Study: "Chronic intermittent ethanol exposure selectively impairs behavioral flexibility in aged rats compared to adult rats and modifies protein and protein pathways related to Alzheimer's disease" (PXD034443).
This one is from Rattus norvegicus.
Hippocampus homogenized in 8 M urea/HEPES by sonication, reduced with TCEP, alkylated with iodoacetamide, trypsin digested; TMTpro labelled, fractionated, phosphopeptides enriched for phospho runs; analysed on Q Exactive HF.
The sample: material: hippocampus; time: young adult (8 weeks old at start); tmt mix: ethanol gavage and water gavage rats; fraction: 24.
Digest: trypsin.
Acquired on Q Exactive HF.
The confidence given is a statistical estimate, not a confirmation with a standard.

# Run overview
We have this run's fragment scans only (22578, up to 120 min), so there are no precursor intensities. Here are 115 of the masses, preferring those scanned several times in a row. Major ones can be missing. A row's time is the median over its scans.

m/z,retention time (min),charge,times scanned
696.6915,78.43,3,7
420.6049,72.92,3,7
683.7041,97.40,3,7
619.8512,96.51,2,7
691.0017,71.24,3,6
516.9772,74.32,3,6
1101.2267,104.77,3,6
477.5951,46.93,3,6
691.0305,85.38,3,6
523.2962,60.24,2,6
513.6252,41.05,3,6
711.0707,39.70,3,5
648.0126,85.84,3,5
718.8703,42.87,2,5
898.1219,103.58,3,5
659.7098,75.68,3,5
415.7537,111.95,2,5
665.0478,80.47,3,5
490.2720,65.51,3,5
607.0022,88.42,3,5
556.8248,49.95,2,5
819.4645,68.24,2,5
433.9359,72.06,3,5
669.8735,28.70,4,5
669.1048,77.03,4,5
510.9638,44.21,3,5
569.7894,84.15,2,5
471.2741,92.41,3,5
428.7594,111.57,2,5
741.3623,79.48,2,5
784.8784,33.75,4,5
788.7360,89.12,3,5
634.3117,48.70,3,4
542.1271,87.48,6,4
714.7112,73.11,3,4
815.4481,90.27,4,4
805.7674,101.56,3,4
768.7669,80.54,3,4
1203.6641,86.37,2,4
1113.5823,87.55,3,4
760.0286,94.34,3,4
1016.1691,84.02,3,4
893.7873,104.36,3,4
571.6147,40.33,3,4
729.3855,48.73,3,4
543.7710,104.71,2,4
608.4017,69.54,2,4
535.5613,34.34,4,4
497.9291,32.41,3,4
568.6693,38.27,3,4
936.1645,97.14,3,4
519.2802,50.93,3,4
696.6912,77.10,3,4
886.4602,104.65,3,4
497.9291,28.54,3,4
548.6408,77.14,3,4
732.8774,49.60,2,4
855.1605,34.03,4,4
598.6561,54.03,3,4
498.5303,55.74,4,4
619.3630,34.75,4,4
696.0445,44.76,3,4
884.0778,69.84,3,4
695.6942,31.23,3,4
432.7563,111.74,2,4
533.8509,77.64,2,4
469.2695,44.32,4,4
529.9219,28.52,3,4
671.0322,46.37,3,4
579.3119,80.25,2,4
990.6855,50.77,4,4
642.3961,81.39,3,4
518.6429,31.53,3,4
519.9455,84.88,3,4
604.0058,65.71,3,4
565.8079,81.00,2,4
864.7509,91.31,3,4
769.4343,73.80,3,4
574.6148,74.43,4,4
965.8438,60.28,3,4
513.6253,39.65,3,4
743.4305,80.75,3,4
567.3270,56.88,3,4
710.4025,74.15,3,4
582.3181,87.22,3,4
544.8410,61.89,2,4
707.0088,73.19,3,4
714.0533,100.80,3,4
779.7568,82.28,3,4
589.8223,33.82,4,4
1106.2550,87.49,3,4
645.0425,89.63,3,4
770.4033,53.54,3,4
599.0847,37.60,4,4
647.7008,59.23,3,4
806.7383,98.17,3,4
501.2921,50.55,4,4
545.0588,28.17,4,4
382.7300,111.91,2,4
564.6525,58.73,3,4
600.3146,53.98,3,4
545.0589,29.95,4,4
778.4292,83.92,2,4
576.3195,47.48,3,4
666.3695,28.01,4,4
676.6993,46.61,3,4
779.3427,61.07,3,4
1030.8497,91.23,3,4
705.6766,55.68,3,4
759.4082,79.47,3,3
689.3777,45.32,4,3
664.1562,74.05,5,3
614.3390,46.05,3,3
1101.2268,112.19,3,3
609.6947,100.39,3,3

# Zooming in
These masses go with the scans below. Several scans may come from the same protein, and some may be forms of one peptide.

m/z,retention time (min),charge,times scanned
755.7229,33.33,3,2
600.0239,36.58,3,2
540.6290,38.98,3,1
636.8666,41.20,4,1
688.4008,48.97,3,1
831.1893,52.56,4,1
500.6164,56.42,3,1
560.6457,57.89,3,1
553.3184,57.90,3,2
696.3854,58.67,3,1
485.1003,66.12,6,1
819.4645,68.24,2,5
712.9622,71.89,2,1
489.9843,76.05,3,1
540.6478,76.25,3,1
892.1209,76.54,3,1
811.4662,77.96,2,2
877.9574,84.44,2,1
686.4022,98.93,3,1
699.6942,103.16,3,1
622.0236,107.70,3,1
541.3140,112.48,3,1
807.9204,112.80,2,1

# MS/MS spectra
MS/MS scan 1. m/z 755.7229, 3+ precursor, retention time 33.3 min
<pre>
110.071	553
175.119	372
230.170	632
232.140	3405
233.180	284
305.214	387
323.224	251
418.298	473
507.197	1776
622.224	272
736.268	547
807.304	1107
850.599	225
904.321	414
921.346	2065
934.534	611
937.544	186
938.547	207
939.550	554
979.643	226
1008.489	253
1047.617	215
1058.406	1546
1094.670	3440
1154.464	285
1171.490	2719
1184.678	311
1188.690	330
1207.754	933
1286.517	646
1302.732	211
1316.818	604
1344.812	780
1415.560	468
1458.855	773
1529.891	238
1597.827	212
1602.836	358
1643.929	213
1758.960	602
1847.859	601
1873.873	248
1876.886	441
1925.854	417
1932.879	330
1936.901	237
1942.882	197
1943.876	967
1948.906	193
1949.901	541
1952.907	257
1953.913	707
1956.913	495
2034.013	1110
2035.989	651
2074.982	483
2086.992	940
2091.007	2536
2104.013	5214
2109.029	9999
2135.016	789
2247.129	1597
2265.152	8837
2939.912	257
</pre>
Matched peaks:
175.119,y1
232.140,y2
507.197,y4
622.224,y5
736.268,y6
807.304,y7
921.346,y8
1058.406,y9
1171.490,y10
1286.517,y11
1415.560,y12
1847.859,y13
418.298,b1
850.599,b2
979.643,b3
1094.670,b4
1207.754,b5
1344.812,b6
1458.855,b7
1529.891,b8
1643.929,b9
1758.960,b10
2034.013,b12
904.321,y8-NH3
1154.464,y10-NH3
1316.818,a6
2265.152,precursor
110.071,immonium H
305.214,tag ion
Matches:
#1 [+304.2071]-LK[+304.2071]EDLHNANDC[+57.0215]DGR | confident

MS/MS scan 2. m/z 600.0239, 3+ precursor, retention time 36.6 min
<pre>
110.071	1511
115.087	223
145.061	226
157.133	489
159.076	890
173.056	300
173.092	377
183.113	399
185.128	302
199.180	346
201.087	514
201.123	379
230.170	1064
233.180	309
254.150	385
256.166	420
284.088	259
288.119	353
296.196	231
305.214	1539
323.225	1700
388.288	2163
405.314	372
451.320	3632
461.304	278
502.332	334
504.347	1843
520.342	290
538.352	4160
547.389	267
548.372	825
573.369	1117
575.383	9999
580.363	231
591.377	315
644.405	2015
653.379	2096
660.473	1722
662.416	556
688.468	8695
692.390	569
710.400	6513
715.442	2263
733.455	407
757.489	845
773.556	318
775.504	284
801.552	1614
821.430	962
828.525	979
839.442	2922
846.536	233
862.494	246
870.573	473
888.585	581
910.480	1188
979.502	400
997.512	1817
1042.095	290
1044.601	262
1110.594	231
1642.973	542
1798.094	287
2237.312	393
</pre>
Matched peaks:
451.320,y1
538.352,y2
653.379,y3
710.400,y4
839.442,y5
910.480,y6
997.512,y7
1110.594,y8
504.347,b2
575.383,b3
688.468,b4
801.552,b5
888.585,b6
520.342,y2-H2O
692.390,y4-H2O
821.430,y5-H2O
979.502,y7-H2O
870.573,b6-H2O
405.314,a1
547.389,a3
660.473,a4
773.556,a5
145.061,int. GD-CO
157.133,int. AI-CO
159.076,int. SA
173.056,int. GD
173.092,int. AE-CO
183.113,int. IS-H2O
185.128,int. AI
201.087,int. AE
201.123,int. IS
256.166,int. AAI
288.119,int. SAE
305.214,tag ion
Matches:
#1 K[+304.2071]AAIISAEGDSK[+304.2071] | probable
#2 [+304.2071]-KAAIISAEGDSK[+304.2071] | unlikely

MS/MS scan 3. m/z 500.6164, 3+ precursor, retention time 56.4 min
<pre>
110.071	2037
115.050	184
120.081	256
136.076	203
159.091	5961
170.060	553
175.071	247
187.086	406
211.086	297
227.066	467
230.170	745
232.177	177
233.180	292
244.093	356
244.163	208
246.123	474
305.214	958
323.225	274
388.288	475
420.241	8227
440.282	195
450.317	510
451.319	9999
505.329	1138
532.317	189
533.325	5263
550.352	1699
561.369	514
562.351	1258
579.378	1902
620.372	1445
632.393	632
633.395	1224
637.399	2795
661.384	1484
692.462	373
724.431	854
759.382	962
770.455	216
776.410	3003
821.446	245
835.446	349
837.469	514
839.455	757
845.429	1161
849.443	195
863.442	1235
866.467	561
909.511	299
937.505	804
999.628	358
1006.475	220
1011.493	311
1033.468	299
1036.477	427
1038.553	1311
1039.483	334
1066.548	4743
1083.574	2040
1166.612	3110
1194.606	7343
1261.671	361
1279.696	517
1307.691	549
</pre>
Matched peaks:
451.319,y1
637.399,y2
724.431,y3
839.455,y4
420.241,b1
533.325,b2
661.384,b3
776.410,b4
863.442,b5
620.372,y2-NH3
821.446,y4-H2O
759.382,b4-NH3
845.429,b5-H2O
505.329,a2
835.446,a5
244.093,int. QD
159.091,immonium W
305.214,tag ion
Matches:
#1 [+304.2071]-DIQDSWK[+304.2071] | confident

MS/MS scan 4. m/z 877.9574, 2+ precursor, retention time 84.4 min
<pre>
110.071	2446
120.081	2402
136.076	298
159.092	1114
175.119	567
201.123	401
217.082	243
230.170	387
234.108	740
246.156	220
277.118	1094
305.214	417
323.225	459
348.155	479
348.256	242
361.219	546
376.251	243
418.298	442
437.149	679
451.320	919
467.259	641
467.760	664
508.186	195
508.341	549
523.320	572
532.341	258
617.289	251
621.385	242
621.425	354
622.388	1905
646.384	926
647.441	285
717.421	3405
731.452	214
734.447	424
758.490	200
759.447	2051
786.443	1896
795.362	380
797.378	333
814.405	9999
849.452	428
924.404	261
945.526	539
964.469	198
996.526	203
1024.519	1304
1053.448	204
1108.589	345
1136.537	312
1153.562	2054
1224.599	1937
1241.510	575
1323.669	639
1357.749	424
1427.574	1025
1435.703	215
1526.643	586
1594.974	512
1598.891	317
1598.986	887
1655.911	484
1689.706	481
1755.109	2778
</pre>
Matched peaks:
234.108,y2
418.298,b1
532.341,b2
646.384,b3
717.421,b4
1024.519,b6
1153.562,b7
1224.599,b8
1323.669,b9
217.082,y2-NH3
1136.537,b7-NH3
996.526,a6
348.155,int. FEA
437.149,int. C[+57.0215]FE
508.186,int. AC[+57.0215]FE
120.081,immonium F
305.214,tag ion
Matches:
#1 [+304.2071]-INNAC[+57.0215]FEAVVVTN | confident

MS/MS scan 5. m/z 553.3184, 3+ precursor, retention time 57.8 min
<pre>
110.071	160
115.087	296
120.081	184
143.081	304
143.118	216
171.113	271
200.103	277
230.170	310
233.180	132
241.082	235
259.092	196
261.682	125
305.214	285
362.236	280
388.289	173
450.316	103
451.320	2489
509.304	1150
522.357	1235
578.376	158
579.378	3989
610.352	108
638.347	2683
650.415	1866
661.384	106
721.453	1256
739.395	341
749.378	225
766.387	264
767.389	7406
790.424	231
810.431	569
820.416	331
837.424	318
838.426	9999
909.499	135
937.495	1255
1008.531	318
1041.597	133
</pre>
Matched peaks:
451.320,y1
522.357,y2
261.682,y2 2+
579.378,y3
650.415,y4
721.453,y5
362.236,b1
509.304,b2
638.347,b3
767.389,b4
838.426,b5
937.495,b6
1008.531,b7
749.378,b4-H2O
820.416,b5-H2O
610.352,a3
739.395,a4
810.431,a5
909.499,a6
115.087,int. AA-CO
143.081,int. AA
143.118,int. AV-CO
171.113,int. AV
200.103,int. AAG
241.082,int. EE-H2O
259.092,int. EE
120.081,immonium F
305.214,tag ion
Matches:
#1 [+304.2071]-GFEEAVAAGAK[+304.2071] | confident

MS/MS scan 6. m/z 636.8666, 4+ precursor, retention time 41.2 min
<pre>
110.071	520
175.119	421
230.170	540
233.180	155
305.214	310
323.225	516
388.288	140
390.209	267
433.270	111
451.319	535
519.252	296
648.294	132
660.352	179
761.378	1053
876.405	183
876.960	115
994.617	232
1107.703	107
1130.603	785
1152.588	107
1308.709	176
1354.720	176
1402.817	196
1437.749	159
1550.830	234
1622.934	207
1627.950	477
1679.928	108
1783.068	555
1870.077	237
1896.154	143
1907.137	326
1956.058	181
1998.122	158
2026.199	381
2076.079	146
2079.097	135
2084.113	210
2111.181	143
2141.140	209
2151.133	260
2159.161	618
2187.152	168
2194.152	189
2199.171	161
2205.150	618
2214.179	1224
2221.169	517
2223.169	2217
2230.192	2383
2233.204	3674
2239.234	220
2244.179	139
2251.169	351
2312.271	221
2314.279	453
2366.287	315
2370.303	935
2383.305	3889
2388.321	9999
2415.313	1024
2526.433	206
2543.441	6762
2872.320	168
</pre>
Matched peaks:
175.119,y1
390.209,y3
519.252,y4
648.294,y5
761.378,y6
876.405,y7
1308.709,y8
1437.749,y9
1550.830,y10
433.270,b1
994.617,b3
1107.703,b4
2026.199,b9
305.214,tag ion
Matches:
#1 [+304.2071]-QK[+304.2071]EIEK[+304.2071]DLEEQSR | probable

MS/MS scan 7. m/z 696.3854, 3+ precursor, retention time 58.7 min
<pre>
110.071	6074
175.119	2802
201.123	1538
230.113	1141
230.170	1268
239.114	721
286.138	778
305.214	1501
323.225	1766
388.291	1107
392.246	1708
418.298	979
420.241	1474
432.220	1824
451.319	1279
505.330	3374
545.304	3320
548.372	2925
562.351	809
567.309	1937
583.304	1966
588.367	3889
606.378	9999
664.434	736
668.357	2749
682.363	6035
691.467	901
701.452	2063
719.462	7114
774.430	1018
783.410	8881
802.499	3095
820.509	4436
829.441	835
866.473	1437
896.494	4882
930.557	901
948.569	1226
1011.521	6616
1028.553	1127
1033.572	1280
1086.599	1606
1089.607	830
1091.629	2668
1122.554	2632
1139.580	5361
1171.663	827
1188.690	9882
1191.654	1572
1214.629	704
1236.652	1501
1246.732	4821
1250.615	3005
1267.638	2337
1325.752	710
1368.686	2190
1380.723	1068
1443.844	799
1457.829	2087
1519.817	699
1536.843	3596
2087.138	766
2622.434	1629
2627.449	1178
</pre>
Matched peaks:
175.119,y1
432.220,y3
545.304,y4
682.363,y5
783.410,y6
896.494,y7
1011.521,y8
1139.580,y9
1267.638,y10
1368.686,y11
392.246,b1
505.330,b2
606.378,b3
719.462,b4
820.509,b5
948.569,b6
1191.654,b8
1122.554,y9-NH3
1250.615,y10-NH3
588.367,b3-H2O
701.452,b4-H2O
802.499,b5-H2O
930.557,b6-H2O
691.467,a4
2087.138,precursor
230.113,int. TQ
239.114,int. TH
110.071,immonium H
305.214,tag ion
Matches:
#1 [+304.2071]-SLTLTQQDITHLQER | confident

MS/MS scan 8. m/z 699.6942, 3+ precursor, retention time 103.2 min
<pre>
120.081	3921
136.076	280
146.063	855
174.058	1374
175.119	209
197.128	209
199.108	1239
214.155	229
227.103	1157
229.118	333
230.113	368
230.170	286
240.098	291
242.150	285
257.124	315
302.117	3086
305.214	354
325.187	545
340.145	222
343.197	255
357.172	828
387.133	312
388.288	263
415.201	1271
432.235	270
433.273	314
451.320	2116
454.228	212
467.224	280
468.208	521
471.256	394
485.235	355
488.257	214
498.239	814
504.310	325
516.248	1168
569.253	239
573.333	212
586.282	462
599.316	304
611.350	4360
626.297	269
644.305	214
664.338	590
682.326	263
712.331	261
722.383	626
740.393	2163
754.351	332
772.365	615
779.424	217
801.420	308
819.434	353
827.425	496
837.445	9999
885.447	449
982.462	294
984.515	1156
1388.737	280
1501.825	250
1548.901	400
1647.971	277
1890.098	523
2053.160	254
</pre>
Matched peaks:
451.320,y1
611.350,y2
740.393,y3
837.445,y4
984.515,y5
174.058,b1
302.117,b2
415.201,b3
516.248,b4
644.305,b5
772.365,b6
885.447,b7
722.383,y3-H2O
819.434,y4-H2O
498.239,b4-H2O
626.297,b5-H2O
754.351,b6-H2O
982.462,b8-H2O
146.063,a1
488.257,a4
199.108,int. PE-CO
214.155,int. QL-CO
227.103,int. PE
229.118,int. LD
230.113,int. TQ
242.150,int. QL
257.124,int. QQ
325.187,int. QLT-H2O
343.197,int. QLT
387.133,int. PEC[+57.0215]
471.256,int. QLTQ
485.235,int. QQLD
120.081,immonium F
305.214,tag ion
Matches:
#1 [+42.0106]-MQLTQQLDLFPEC[+57.0215]K[+304.2071] | confident

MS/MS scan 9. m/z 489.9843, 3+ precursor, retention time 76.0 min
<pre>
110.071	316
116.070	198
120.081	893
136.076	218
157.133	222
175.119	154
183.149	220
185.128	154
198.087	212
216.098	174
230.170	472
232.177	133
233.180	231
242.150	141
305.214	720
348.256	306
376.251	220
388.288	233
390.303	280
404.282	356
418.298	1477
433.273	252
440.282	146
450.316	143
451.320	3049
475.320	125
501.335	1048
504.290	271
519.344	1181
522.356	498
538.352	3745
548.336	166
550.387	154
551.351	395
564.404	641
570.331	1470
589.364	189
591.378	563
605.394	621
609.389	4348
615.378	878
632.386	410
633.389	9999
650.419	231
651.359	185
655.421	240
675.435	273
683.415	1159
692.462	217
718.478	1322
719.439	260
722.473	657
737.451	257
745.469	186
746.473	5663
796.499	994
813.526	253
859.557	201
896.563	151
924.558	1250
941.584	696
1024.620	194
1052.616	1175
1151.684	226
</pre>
Matched peaks:
451.320,y1
538.352,y2
609.389,y3
722.473,y4
418.298,b1
519.344,b2
633.389,b3
746.473,b4
859.557,b5
591.378,y3-H2O
501.335,b2-H2O
615.378,b3-H2O
390.303,a1
605.394,a3
718.478,a4
157.133,int. LA-CO
185.128,int. LA
198.087,int. TN-H2O
216.098,int. TN
305.214,tag ion
Matches:
#1 [+304.2071]-LTNLLASK[+304.2071] | confident

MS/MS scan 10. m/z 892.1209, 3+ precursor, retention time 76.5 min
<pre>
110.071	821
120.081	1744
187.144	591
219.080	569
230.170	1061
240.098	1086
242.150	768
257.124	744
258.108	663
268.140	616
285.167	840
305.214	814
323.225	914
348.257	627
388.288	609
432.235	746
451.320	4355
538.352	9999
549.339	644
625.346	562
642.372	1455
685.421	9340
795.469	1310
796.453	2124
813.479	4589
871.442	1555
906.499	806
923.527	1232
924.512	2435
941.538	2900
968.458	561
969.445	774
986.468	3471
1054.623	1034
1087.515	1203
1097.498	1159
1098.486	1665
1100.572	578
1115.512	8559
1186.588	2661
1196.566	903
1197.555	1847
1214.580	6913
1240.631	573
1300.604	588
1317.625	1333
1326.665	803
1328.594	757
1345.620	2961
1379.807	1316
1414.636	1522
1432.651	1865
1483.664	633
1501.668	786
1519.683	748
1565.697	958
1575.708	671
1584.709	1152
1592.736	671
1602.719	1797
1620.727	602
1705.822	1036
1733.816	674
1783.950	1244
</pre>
Matched peaks:
451.320,y1
538.352,y2
685.421,y3
813.479,y4
941.538,y5
1054.623,y6
285.167,b2
432.235,b3
642.372,b5
871.442,b8
986.468,b9
1115.512,b10
1214.580,b11
1345.620,b12
1432.651,b13
1519.683,b14
1620.727,b15
1733.816,b16
795.469,y4-H2O
796.453,y4-NH3
923.527,y5-H2O
924.512,y5-NH3
1186.588,y19-H2O 2+
268.140,b2-NH3
625.346,b5-NH3
968.458,b9-H2O
969.445,b9-NH3
1097.498,b10-H2O
1098.486,b10-NH3
1196.566,b11-H2O
1197.555,b11-NH3
1328.594,b12-NH3
1414.636,b13-H2O
1501.668,b14-H2O
1602.719,b15-H2O
1087.515,a10
1317.625,a12
1592.736,a15
1705.822,a16
219.080,int. MS
242.150,int. LQ
257.124,int. QQ
120.081,immonium F
305.214,tag ion
Matches:
#1 QRFPLGGDDEVMSSTLQQFSK[+304.2071] | confident

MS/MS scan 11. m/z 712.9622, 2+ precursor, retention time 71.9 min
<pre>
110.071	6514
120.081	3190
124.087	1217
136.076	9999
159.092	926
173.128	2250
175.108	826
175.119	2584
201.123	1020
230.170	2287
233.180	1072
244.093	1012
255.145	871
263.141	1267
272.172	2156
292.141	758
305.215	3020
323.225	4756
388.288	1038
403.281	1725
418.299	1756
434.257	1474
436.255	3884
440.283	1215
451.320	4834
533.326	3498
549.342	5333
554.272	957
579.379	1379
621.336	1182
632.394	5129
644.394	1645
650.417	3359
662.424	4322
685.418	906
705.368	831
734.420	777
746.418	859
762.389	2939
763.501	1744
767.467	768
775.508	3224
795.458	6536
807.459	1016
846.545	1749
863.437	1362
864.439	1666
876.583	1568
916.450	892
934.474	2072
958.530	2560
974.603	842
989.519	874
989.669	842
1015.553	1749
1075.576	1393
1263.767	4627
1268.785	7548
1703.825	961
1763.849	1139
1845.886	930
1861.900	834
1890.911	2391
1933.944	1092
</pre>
Matched peaks:
451.320,y1
579.379,y2
650.417,y3
763.501,y4
876.583,y5
989.669,y6
436.255,b1
549.342,b2
662.424,b3
775.508,b4
846.545,b5
974.603,b6
305.215,tag ion
Matches:
#1 [+304.2071]-MILIAQK[+304.2071] | confident

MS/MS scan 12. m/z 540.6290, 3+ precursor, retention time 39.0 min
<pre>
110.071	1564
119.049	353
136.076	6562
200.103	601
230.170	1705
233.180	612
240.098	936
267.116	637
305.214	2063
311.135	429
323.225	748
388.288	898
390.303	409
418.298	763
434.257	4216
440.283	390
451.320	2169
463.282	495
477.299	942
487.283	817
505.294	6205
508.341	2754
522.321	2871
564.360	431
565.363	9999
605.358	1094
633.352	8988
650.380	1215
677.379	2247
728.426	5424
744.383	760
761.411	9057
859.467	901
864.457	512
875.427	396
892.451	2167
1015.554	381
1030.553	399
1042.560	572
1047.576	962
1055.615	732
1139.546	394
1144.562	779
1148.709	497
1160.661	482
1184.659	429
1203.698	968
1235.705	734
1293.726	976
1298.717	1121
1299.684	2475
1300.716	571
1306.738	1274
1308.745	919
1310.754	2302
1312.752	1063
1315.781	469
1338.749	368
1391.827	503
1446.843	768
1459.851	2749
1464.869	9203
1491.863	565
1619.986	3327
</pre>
Matched peaks:
451.320,y1
508.341,y2
565.363,y3
728.426,y4
859.467,y5
434.257,b1
505.294,b2
633.352,b3
761.411,b4
892.451,b5
487.283,b2-H2O
744.383,b4-NH3
875.427,b5-NH3
477.299,a2
605.358,a3
864.457,a5
200.103,int. AQ
136.076,immonium Y
305.214,tag ion
Matches:
#1 [+304.2071]-EAQQMYGGK[+304.2071] | confident

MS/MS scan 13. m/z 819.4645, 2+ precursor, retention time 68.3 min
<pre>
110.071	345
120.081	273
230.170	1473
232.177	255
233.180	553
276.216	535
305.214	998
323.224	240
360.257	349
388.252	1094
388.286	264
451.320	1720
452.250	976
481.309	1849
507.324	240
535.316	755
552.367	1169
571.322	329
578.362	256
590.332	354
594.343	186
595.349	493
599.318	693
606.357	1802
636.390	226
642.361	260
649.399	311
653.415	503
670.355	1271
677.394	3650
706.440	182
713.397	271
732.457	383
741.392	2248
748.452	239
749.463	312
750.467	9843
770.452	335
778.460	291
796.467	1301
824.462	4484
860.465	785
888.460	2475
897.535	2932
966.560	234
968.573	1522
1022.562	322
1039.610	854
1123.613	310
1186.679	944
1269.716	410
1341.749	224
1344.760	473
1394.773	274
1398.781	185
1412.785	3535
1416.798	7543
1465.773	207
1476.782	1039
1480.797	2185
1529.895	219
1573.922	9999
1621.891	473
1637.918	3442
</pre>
Matched peaks:
451.320,y1
552.367,y2
653.415,y3
750.467,y4
897.535,y5
968.573,y6
1039.610,y7
1186.679,y8
452.250,b1
599.318,b2
670.355,b3
741.392,b4
888.460,b5
636.390,y3-NH3
732.457,y4-H2O
535.316,b2-CH4SO
606.357,b3-CH4SO
677.394,b4-CH4SO
824.462,b5-CH4SO
1022.562,b7-CH4SO
1123.613,b8-CH4SO
571.322,a2
642.361,a3
713.397,a4
860.465,a5
1637.918,precursor
120.081,immonium F
305.214,tag ion
Matches:
#1 [+304.2071]-M[+15.9949]FAAFPTTK[+304.2071] | confident

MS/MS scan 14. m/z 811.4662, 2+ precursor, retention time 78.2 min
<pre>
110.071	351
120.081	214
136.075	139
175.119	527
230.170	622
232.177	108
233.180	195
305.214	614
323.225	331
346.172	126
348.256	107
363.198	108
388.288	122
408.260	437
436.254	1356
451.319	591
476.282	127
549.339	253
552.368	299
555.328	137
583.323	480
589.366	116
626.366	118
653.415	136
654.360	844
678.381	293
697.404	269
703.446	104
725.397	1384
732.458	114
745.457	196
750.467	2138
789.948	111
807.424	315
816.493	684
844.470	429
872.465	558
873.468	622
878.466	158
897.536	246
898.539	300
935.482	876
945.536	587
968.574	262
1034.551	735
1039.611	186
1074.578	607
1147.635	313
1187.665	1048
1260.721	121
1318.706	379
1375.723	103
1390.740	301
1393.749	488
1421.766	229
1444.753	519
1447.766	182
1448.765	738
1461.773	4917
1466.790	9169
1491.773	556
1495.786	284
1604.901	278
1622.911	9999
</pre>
Against scan 13, the neutral mass is about 16.00 Da lighter. Shared peaks include that scan's y1, y2, y3, y4, y5, y6 and y7. Moved by the same mass: scan 13's b1 to 436.254, b2 to 583.323, b3 to 654.360, b4 to 725.397, b5 to 872.465.
Matched peaks:
451.319,y1
552.368,y2
653.415,y3
750.467,y4
897.536,y5
968.574,y6
1039.611,y7
436.254,b1
583.323,b2
654.360,b3
725.397,b4
872.465,b5
732.458,y4-H2O
408.260,a1
555.328,a2
626.366,a3
697.404,a4
844.470,a5
120.081,immonium F
305.214,tag ion
873.468,b5 13C
Matches:
#1 [+304.2071]-MFAAFPTTK[+304.2071] | confident

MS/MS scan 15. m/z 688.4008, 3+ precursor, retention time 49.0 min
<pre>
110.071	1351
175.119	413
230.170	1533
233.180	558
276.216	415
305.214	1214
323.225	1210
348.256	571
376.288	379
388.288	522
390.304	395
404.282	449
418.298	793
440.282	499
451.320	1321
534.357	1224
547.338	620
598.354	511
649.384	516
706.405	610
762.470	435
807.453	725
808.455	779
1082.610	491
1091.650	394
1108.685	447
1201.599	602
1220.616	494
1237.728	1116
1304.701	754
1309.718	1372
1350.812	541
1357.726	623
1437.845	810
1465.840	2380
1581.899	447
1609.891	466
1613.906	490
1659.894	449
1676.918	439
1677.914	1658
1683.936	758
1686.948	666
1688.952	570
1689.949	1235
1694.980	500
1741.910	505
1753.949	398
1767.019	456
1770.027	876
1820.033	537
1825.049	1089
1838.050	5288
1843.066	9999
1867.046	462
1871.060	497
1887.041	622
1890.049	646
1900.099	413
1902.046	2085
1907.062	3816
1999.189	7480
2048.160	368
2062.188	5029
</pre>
Matched peaks:
451.320,y1
598.354,y2
418.298,b1
547.338,b2
1108.685,b4
1237.728,b5
1350.812,b6
1465.840,b7
534.357,y2-CH4SO
649.384,y3-CH4SO
762.470,y4-CH4SO
808.455,y4-H2O
1581.899,y8-CH4SO
1091.650,b4-NH3
390.304,a1
1437.845,a7
305.214,tag ion
Matches:
#1 [+304.2071]-IEK[+304.2071]EELDM[+15.9949]K[+304.2071] | probable

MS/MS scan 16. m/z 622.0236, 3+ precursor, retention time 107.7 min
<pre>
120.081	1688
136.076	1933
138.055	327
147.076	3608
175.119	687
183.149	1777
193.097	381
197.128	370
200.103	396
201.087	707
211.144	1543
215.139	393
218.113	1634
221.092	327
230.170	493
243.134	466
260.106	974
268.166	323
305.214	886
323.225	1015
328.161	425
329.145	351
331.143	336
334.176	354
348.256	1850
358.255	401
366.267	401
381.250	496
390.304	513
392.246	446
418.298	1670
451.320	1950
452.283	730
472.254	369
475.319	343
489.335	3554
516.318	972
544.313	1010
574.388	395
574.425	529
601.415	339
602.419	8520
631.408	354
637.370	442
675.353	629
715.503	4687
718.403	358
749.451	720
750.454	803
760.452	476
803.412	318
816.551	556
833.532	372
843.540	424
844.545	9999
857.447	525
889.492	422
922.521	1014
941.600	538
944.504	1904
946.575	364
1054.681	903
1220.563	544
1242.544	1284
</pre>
Matched peaks:
147.076,y1
218.113,y2
418.298,b1
489.335,b2
602.419,b3
715.503,b4
844.545,b5
941.600,b6
1054.681,b7
200.103,y2-H2O
201.087,y2-NH3
328.161,y3-H2O
329.145,y3-NH3
390.304,a1
574.425,a3
816.551,a5
183.149,int. PL-CO
193.097,int. GY-CO
211.144,int. PL
215.139,int. LE-CO
221.092,int. GY
243.134,int. LE
260.106,int. MQ
331.143,int. MQA
334.176,int. LGY
381.250,int. PLLG
544.313,int. PLLGY
675.353,int. PLLGYM
136.076,immonium Y
305.214,tag ion
Matches:
#1 [+304.2071]-IALLEPLLGYMQAQ | confident

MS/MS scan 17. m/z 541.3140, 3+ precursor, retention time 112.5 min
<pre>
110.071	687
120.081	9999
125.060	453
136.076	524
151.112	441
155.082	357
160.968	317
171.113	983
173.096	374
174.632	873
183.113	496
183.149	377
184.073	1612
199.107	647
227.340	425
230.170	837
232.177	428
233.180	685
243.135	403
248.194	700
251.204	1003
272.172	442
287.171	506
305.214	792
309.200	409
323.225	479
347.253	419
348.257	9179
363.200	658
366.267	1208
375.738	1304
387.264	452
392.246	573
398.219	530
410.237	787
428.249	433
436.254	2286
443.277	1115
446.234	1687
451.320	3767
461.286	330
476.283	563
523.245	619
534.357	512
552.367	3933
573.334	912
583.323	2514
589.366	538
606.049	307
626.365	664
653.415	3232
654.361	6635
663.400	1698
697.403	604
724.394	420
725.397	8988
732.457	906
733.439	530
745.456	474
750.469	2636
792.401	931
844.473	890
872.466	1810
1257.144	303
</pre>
Same neutral mass as scan 14, at another charge, but 34 min later. Recurring here: that scan's b2, b3, b4, b5, y1, y2, y3 and y4.
Matched peaks:
451.320,y1
552.367,y2
653.415,y3
750.469,y4
375.738,y4 2+
436.254,b1
583.323,b2
654.361,b3
725.397,b4
872.466,b5
534.357,y2-H2O
732.457,y4-H2O
733.439,y4-NH3
626.365,a3
697.403,a4
844.473,a5
171.113,int. PT-CO
199.107,int. PT
120.081,immonium F
305.214,tag ion
Matches:
#1 [+304.2071]-MFAAFPTTK[+304.2071] | confident

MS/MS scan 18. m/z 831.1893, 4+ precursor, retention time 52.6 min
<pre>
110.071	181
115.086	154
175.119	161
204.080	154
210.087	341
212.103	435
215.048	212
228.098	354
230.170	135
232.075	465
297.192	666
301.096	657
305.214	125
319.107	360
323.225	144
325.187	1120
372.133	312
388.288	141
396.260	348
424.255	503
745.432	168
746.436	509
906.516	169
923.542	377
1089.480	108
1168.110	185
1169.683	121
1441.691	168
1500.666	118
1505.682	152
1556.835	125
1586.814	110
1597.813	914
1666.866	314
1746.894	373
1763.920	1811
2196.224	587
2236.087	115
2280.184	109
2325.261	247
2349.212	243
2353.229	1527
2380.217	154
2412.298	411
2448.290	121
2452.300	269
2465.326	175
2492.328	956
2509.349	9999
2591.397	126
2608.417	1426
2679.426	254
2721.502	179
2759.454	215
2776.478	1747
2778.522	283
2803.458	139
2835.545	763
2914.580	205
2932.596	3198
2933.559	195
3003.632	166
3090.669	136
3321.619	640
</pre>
Matched peaks:
175.119,y1
923.542,y8
1666.866,y15
1763.920,y16
2196.224,y17
2325.261,y18
2412.298,y19
2509.349,y20
2608.417,y21
2721.502,y22
2778.522,y23
2835.545,y24
2932.596,y25
3003.632,y26
3090.669,y27
232.075,b2
319.107,b3
906.516,y8-NH3
1746.894,y16-NH3
2492.328,y20-NH3
2591.397,y21-NH3
2914.580,y25-H2O
301.096,b3-H2O
372.133,b4-H2O
204.080,a2
212.103,int. PGG
325.187,int. PGGL
424.255,int. PGGLV
746.436,int. PSEK[+304.2071]
305.214,tag ion
Matches:
#1 AC[+57.0215]SAPGGLVPSEK[+304.2071]PPTMSQAQPSIPRPTR | confident

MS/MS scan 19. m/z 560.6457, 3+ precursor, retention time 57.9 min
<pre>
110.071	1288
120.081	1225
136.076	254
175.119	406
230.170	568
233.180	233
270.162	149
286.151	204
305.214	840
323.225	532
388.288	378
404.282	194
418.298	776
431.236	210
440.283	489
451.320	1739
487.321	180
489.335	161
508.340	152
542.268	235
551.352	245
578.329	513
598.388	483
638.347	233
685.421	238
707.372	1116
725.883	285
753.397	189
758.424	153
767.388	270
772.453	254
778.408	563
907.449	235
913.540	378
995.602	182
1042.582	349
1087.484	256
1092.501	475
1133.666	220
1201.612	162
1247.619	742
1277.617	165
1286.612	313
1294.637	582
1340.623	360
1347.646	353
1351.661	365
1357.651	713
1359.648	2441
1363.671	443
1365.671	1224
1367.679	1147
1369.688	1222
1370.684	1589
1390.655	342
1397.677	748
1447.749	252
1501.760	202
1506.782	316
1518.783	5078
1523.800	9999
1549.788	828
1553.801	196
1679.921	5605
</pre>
Matched peaks: none made
Matches: unidentified

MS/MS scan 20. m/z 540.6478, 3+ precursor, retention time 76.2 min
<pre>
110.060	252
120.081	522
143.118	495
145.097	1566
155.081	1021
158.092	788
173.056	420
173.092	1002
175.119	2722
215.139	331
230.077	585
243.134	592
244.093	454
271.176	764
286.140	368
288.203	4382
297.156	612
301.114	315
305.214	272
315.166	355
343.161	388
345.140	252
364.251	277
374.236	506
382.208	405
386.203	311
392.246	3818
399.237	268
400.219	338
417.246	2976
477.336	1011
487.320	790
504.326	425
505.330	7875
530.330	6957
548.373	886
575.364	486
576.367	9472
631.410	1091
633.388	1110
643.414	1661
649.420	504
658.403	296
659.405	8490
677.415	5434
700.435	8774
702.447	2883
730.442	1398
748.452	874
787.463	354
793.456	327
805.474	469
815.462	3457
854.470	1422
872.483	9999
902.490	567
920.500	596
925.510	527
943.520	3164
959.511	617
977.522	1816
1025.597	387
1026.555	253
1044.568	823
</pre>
Matched peaks:
175.119,y1
288.203,y2
417.246,y3
530.330,y4
643.414,y5
700.435,y6
815.462,y7
872.483,y8
943.520,y9
1044.568,y10
392.246,b1
505.330,b2
576.367,b3
677.415,b4
748.452,b5
805.474,b6
920.500,b7
977.522,b8
158.092,y1-NH3
271.176,y2-NH3
399.237,y3-H2O
400.219,y3-NH3
854.470,y8-H2O
925.510,y9-H2O
1026.555,y10-H2O
487.320,b2-H2O
659.405,b4-H2O
730.442,b5-H2O
787.463,b6-H2O
902.490,b7-H2O
959.511,b8-H2O
364.251,a1
477.336,a2
548.373,a3
649.420,a4
145.097,int. AT-CO
155.081,int. AT-H2O
173.056,int. GD
173.092,int. AT
215.139,int. IE-CO
230.077,int. GDG
243.134,int. IE
244.093,int. AGD
286.140,int. DGL
301.114,int. AGDG
343.161,int. GDGL
345.140,int. TAGD
305.214,tag ion
Matches:
#1 [+304.2071]-SLATAGDGLIELR | confident

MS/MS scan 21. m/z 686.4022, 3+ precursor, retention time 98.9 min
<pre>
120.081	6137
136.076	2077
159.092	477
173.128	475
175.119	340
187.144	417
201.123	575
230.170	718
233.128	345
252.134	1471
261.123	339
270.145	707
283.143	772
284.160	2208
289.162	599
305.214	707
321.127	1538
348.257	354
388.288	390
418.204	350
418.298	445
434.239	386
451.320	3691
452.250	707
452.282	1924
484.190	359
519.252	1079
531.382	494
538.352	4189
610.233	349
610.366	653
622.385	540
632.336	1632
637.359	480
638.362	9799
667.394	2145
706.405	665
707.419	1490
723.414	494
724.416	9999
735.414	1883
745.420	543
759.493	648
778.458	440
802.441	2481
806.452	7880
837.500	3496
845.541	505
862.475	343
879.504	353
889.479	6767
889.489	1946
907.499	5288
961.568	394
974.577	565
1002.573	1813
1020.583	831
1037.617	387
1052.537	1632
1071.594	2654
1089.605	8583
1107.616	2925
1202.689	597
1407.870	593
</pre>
Matched peaks:
451.320,y1
538.352,y2
667.394,y3
724.416,y4
837.500,y5
1037.617,y7
452.282,b1
638.362,b2
735.414,b3
806.452,b4
907.499,b5
1020.583,b6
1107.616,b7
706.405,y4-H2O
889.489,b5-H2O
1002.573,b6-H2O
1089.605,b7-H2O
1202.689,b8-H2O
610.366,a2
707.419,a3
778.458,a4
879.504,a5
173.128,int. LS-CO
201.123,int. LS
252.134,int. PAT-H2O
270.145,int. PAT
120.081,immonium F
159.092,immonium W
305.214,tag ion
Matches:
#1 [+304.2071]-FWPATLSILGESK[+304.2071] | confident

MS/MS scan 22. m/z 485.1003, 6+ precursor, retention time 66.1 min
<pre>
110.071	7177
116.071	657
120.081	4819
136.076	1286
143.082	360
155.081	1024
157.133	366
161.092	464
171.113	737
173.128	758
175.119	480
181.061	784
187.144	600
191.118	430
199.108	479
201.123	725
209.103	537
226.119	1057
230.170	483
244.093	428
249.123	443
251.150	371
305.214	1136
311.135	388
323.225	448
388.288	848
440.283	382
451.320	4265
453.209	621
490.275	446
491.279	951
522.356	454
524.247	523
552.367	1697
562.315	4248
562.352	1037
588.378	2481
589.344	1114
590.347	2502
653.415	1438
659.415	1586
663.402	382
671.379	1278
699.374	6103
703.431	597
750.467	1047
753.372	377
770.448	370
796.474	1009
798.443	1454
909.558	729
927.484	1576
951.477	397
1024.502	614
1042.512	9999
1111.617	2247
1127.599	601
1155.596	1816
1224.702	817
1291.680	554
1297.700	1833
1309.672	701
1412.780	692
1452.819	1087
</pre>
Matched peaks:
451.320,y1
588.378,y2
659.415,y3
796.474,y4
909.558,y5
1111.617,y7
1224.702,y8
1412.780,y10
562.315,b3
699.374,b4
798.443,b5
927.484,b6
1042.512,b7
1155.596,b8
1309.672,b10
1024.502,b7-H2O
671.379,a4
770.448,a5
1127.599,a8
155.081,int. PG
173.128,int. LS-CO
201.123,int. LS
209.103,int. HA
226.119,int. PGA
251.150,int. LH
453.209,int. SDLH
110.071,immonium H
305.214,tag ion
Matches:
#1 [+304.2071]-AADHVEDLPGALSTLSDLHAHK[+304.2071] | confident

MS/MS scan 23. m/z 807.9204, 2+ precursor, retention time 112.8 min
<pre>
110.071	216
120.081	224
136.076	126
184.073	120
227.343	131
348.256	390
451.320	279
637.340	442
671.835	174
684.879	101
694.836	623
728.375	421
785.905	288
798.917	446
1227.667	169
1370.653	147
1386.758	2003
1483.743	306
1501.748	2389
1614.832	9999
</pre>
Matched peaks: none made
Matches: no peptide assigned

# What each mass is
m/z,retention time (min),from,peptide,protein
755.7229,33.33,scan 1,[+304.2071]-LK[+304.2071]EDLHNANDC[+57.0215]DGR,Srpk1
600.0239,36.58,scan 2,K[+304.2071]AAIISAEGDSK[+304.2071] (site uncertain),Phb1
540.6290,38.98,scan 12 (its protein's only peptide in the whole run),[+304.2071]-EAQQMYGGK[+304.2071],Ptges2 (rests on one peptide)
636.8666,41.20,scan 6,[+304.2071]-QK[+304.2071]EIEK[+304.2071]DLEEQSR,Appl1
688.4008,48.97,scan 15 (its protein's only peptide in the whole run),[+304.2071]-IEK[+304.2071]EELDM[+15.9949]K[+304.2071],Nudcd1 (rests on one peptide)
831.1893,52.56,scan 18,AC[+57.0215]SAPGGLVPSEK[+304.2071]PPTMSQAQPSIPRPTR,C2cd2l
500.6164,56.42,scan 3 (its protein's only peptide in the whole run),[+304.2071]-DIQDSWK[+304.2071],Naga (rests on one peptide)
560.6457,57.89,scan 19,unknown,-
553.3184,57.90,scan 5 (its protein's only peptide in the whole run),[+304.2071]-GFEEAVAAGAK[+304.2071],Hmgcl (rests on one peptide)
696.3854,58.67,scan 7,[+304.2071]-SLTLTQQDITHLQER,Srpk1
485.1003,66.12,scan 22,[+304.2071]-AADHVEDLPGALSTLSDLHAHK[+304.2071],Hba1 (or a close relative)
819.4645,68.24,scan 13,[+304.2071]-M[+15.9949]FAAFPTTK[+304.2071],Hba1 (or a close relative)
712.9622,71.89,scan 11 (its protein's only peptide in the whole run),[+304.2071]-MILIAQK[+304.2071],Ltn1 (rests on one peptide)
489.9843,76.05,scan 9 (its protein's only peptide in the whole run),[+304.2071]-LTNLLASK[+304.2071],Ttc5 (rests on one peptide)
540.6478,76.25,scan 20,[+304.2071]-SLATAGDGLIELR,Phb1
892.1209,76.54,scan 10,QRFPLGGDDEVMSSTLQQFSK[+304.2071],Appl1
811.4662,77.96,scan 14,[+304.2071]-MFAAFPTTK[+304.2071],Hba1 (or a close relative)
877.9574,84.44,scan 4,[+304.2071]-INNAC[+57.0215]FEAVVVTN,Prps1
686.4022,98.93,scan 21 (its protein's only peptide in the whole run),[+304.2071]-FWPATLSILGESK[+304.2071],Als2 (rests on one peptide)
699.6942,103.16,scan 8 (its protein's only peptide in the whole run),[+42.0106]-MQLTQQLDLFPEC[+57.0215]K[+304.2071],Tprkb (rests on one peptide)
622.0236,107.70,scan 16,[+304.2071]-IALLEPLLGYMQAQ,Appl1
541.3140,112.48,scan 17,[+304.2071]-MFAAFPTTK[+304.2071],Hba1 (or a close relative)
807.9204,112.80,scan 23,unknown,-

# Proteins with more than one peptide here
- Scans 1 and 7: 2 peptides of SRSF protein kinase 1 (Srpk1, A0A9K3Y6Q8). These scans cover residues 376-389 and 434-448 of its 655 residues.
- Scans 2 and 20: 2 peptides of Prohibitin 1 (Phb1, P67779). These scans cover residues 208-219 and 227-239 of its 272 residues.
- Scans 6, 10 and 16: 3 peptides of Adaptor protein, phosphotyrosine interacting with PH domain and leucine zipper 1 (Appl1, A0ABK0M7T7). These scans cover residues 71-91, 194-207 and 668-680 of its 720 residues.
- Scans 13, 14, 17 and 22: 2 peptides of Hemoglobin subunit alpha-1/2 (Hba1, P01946). These scans cover residues 33-41 and 70-91 of its 142 residues.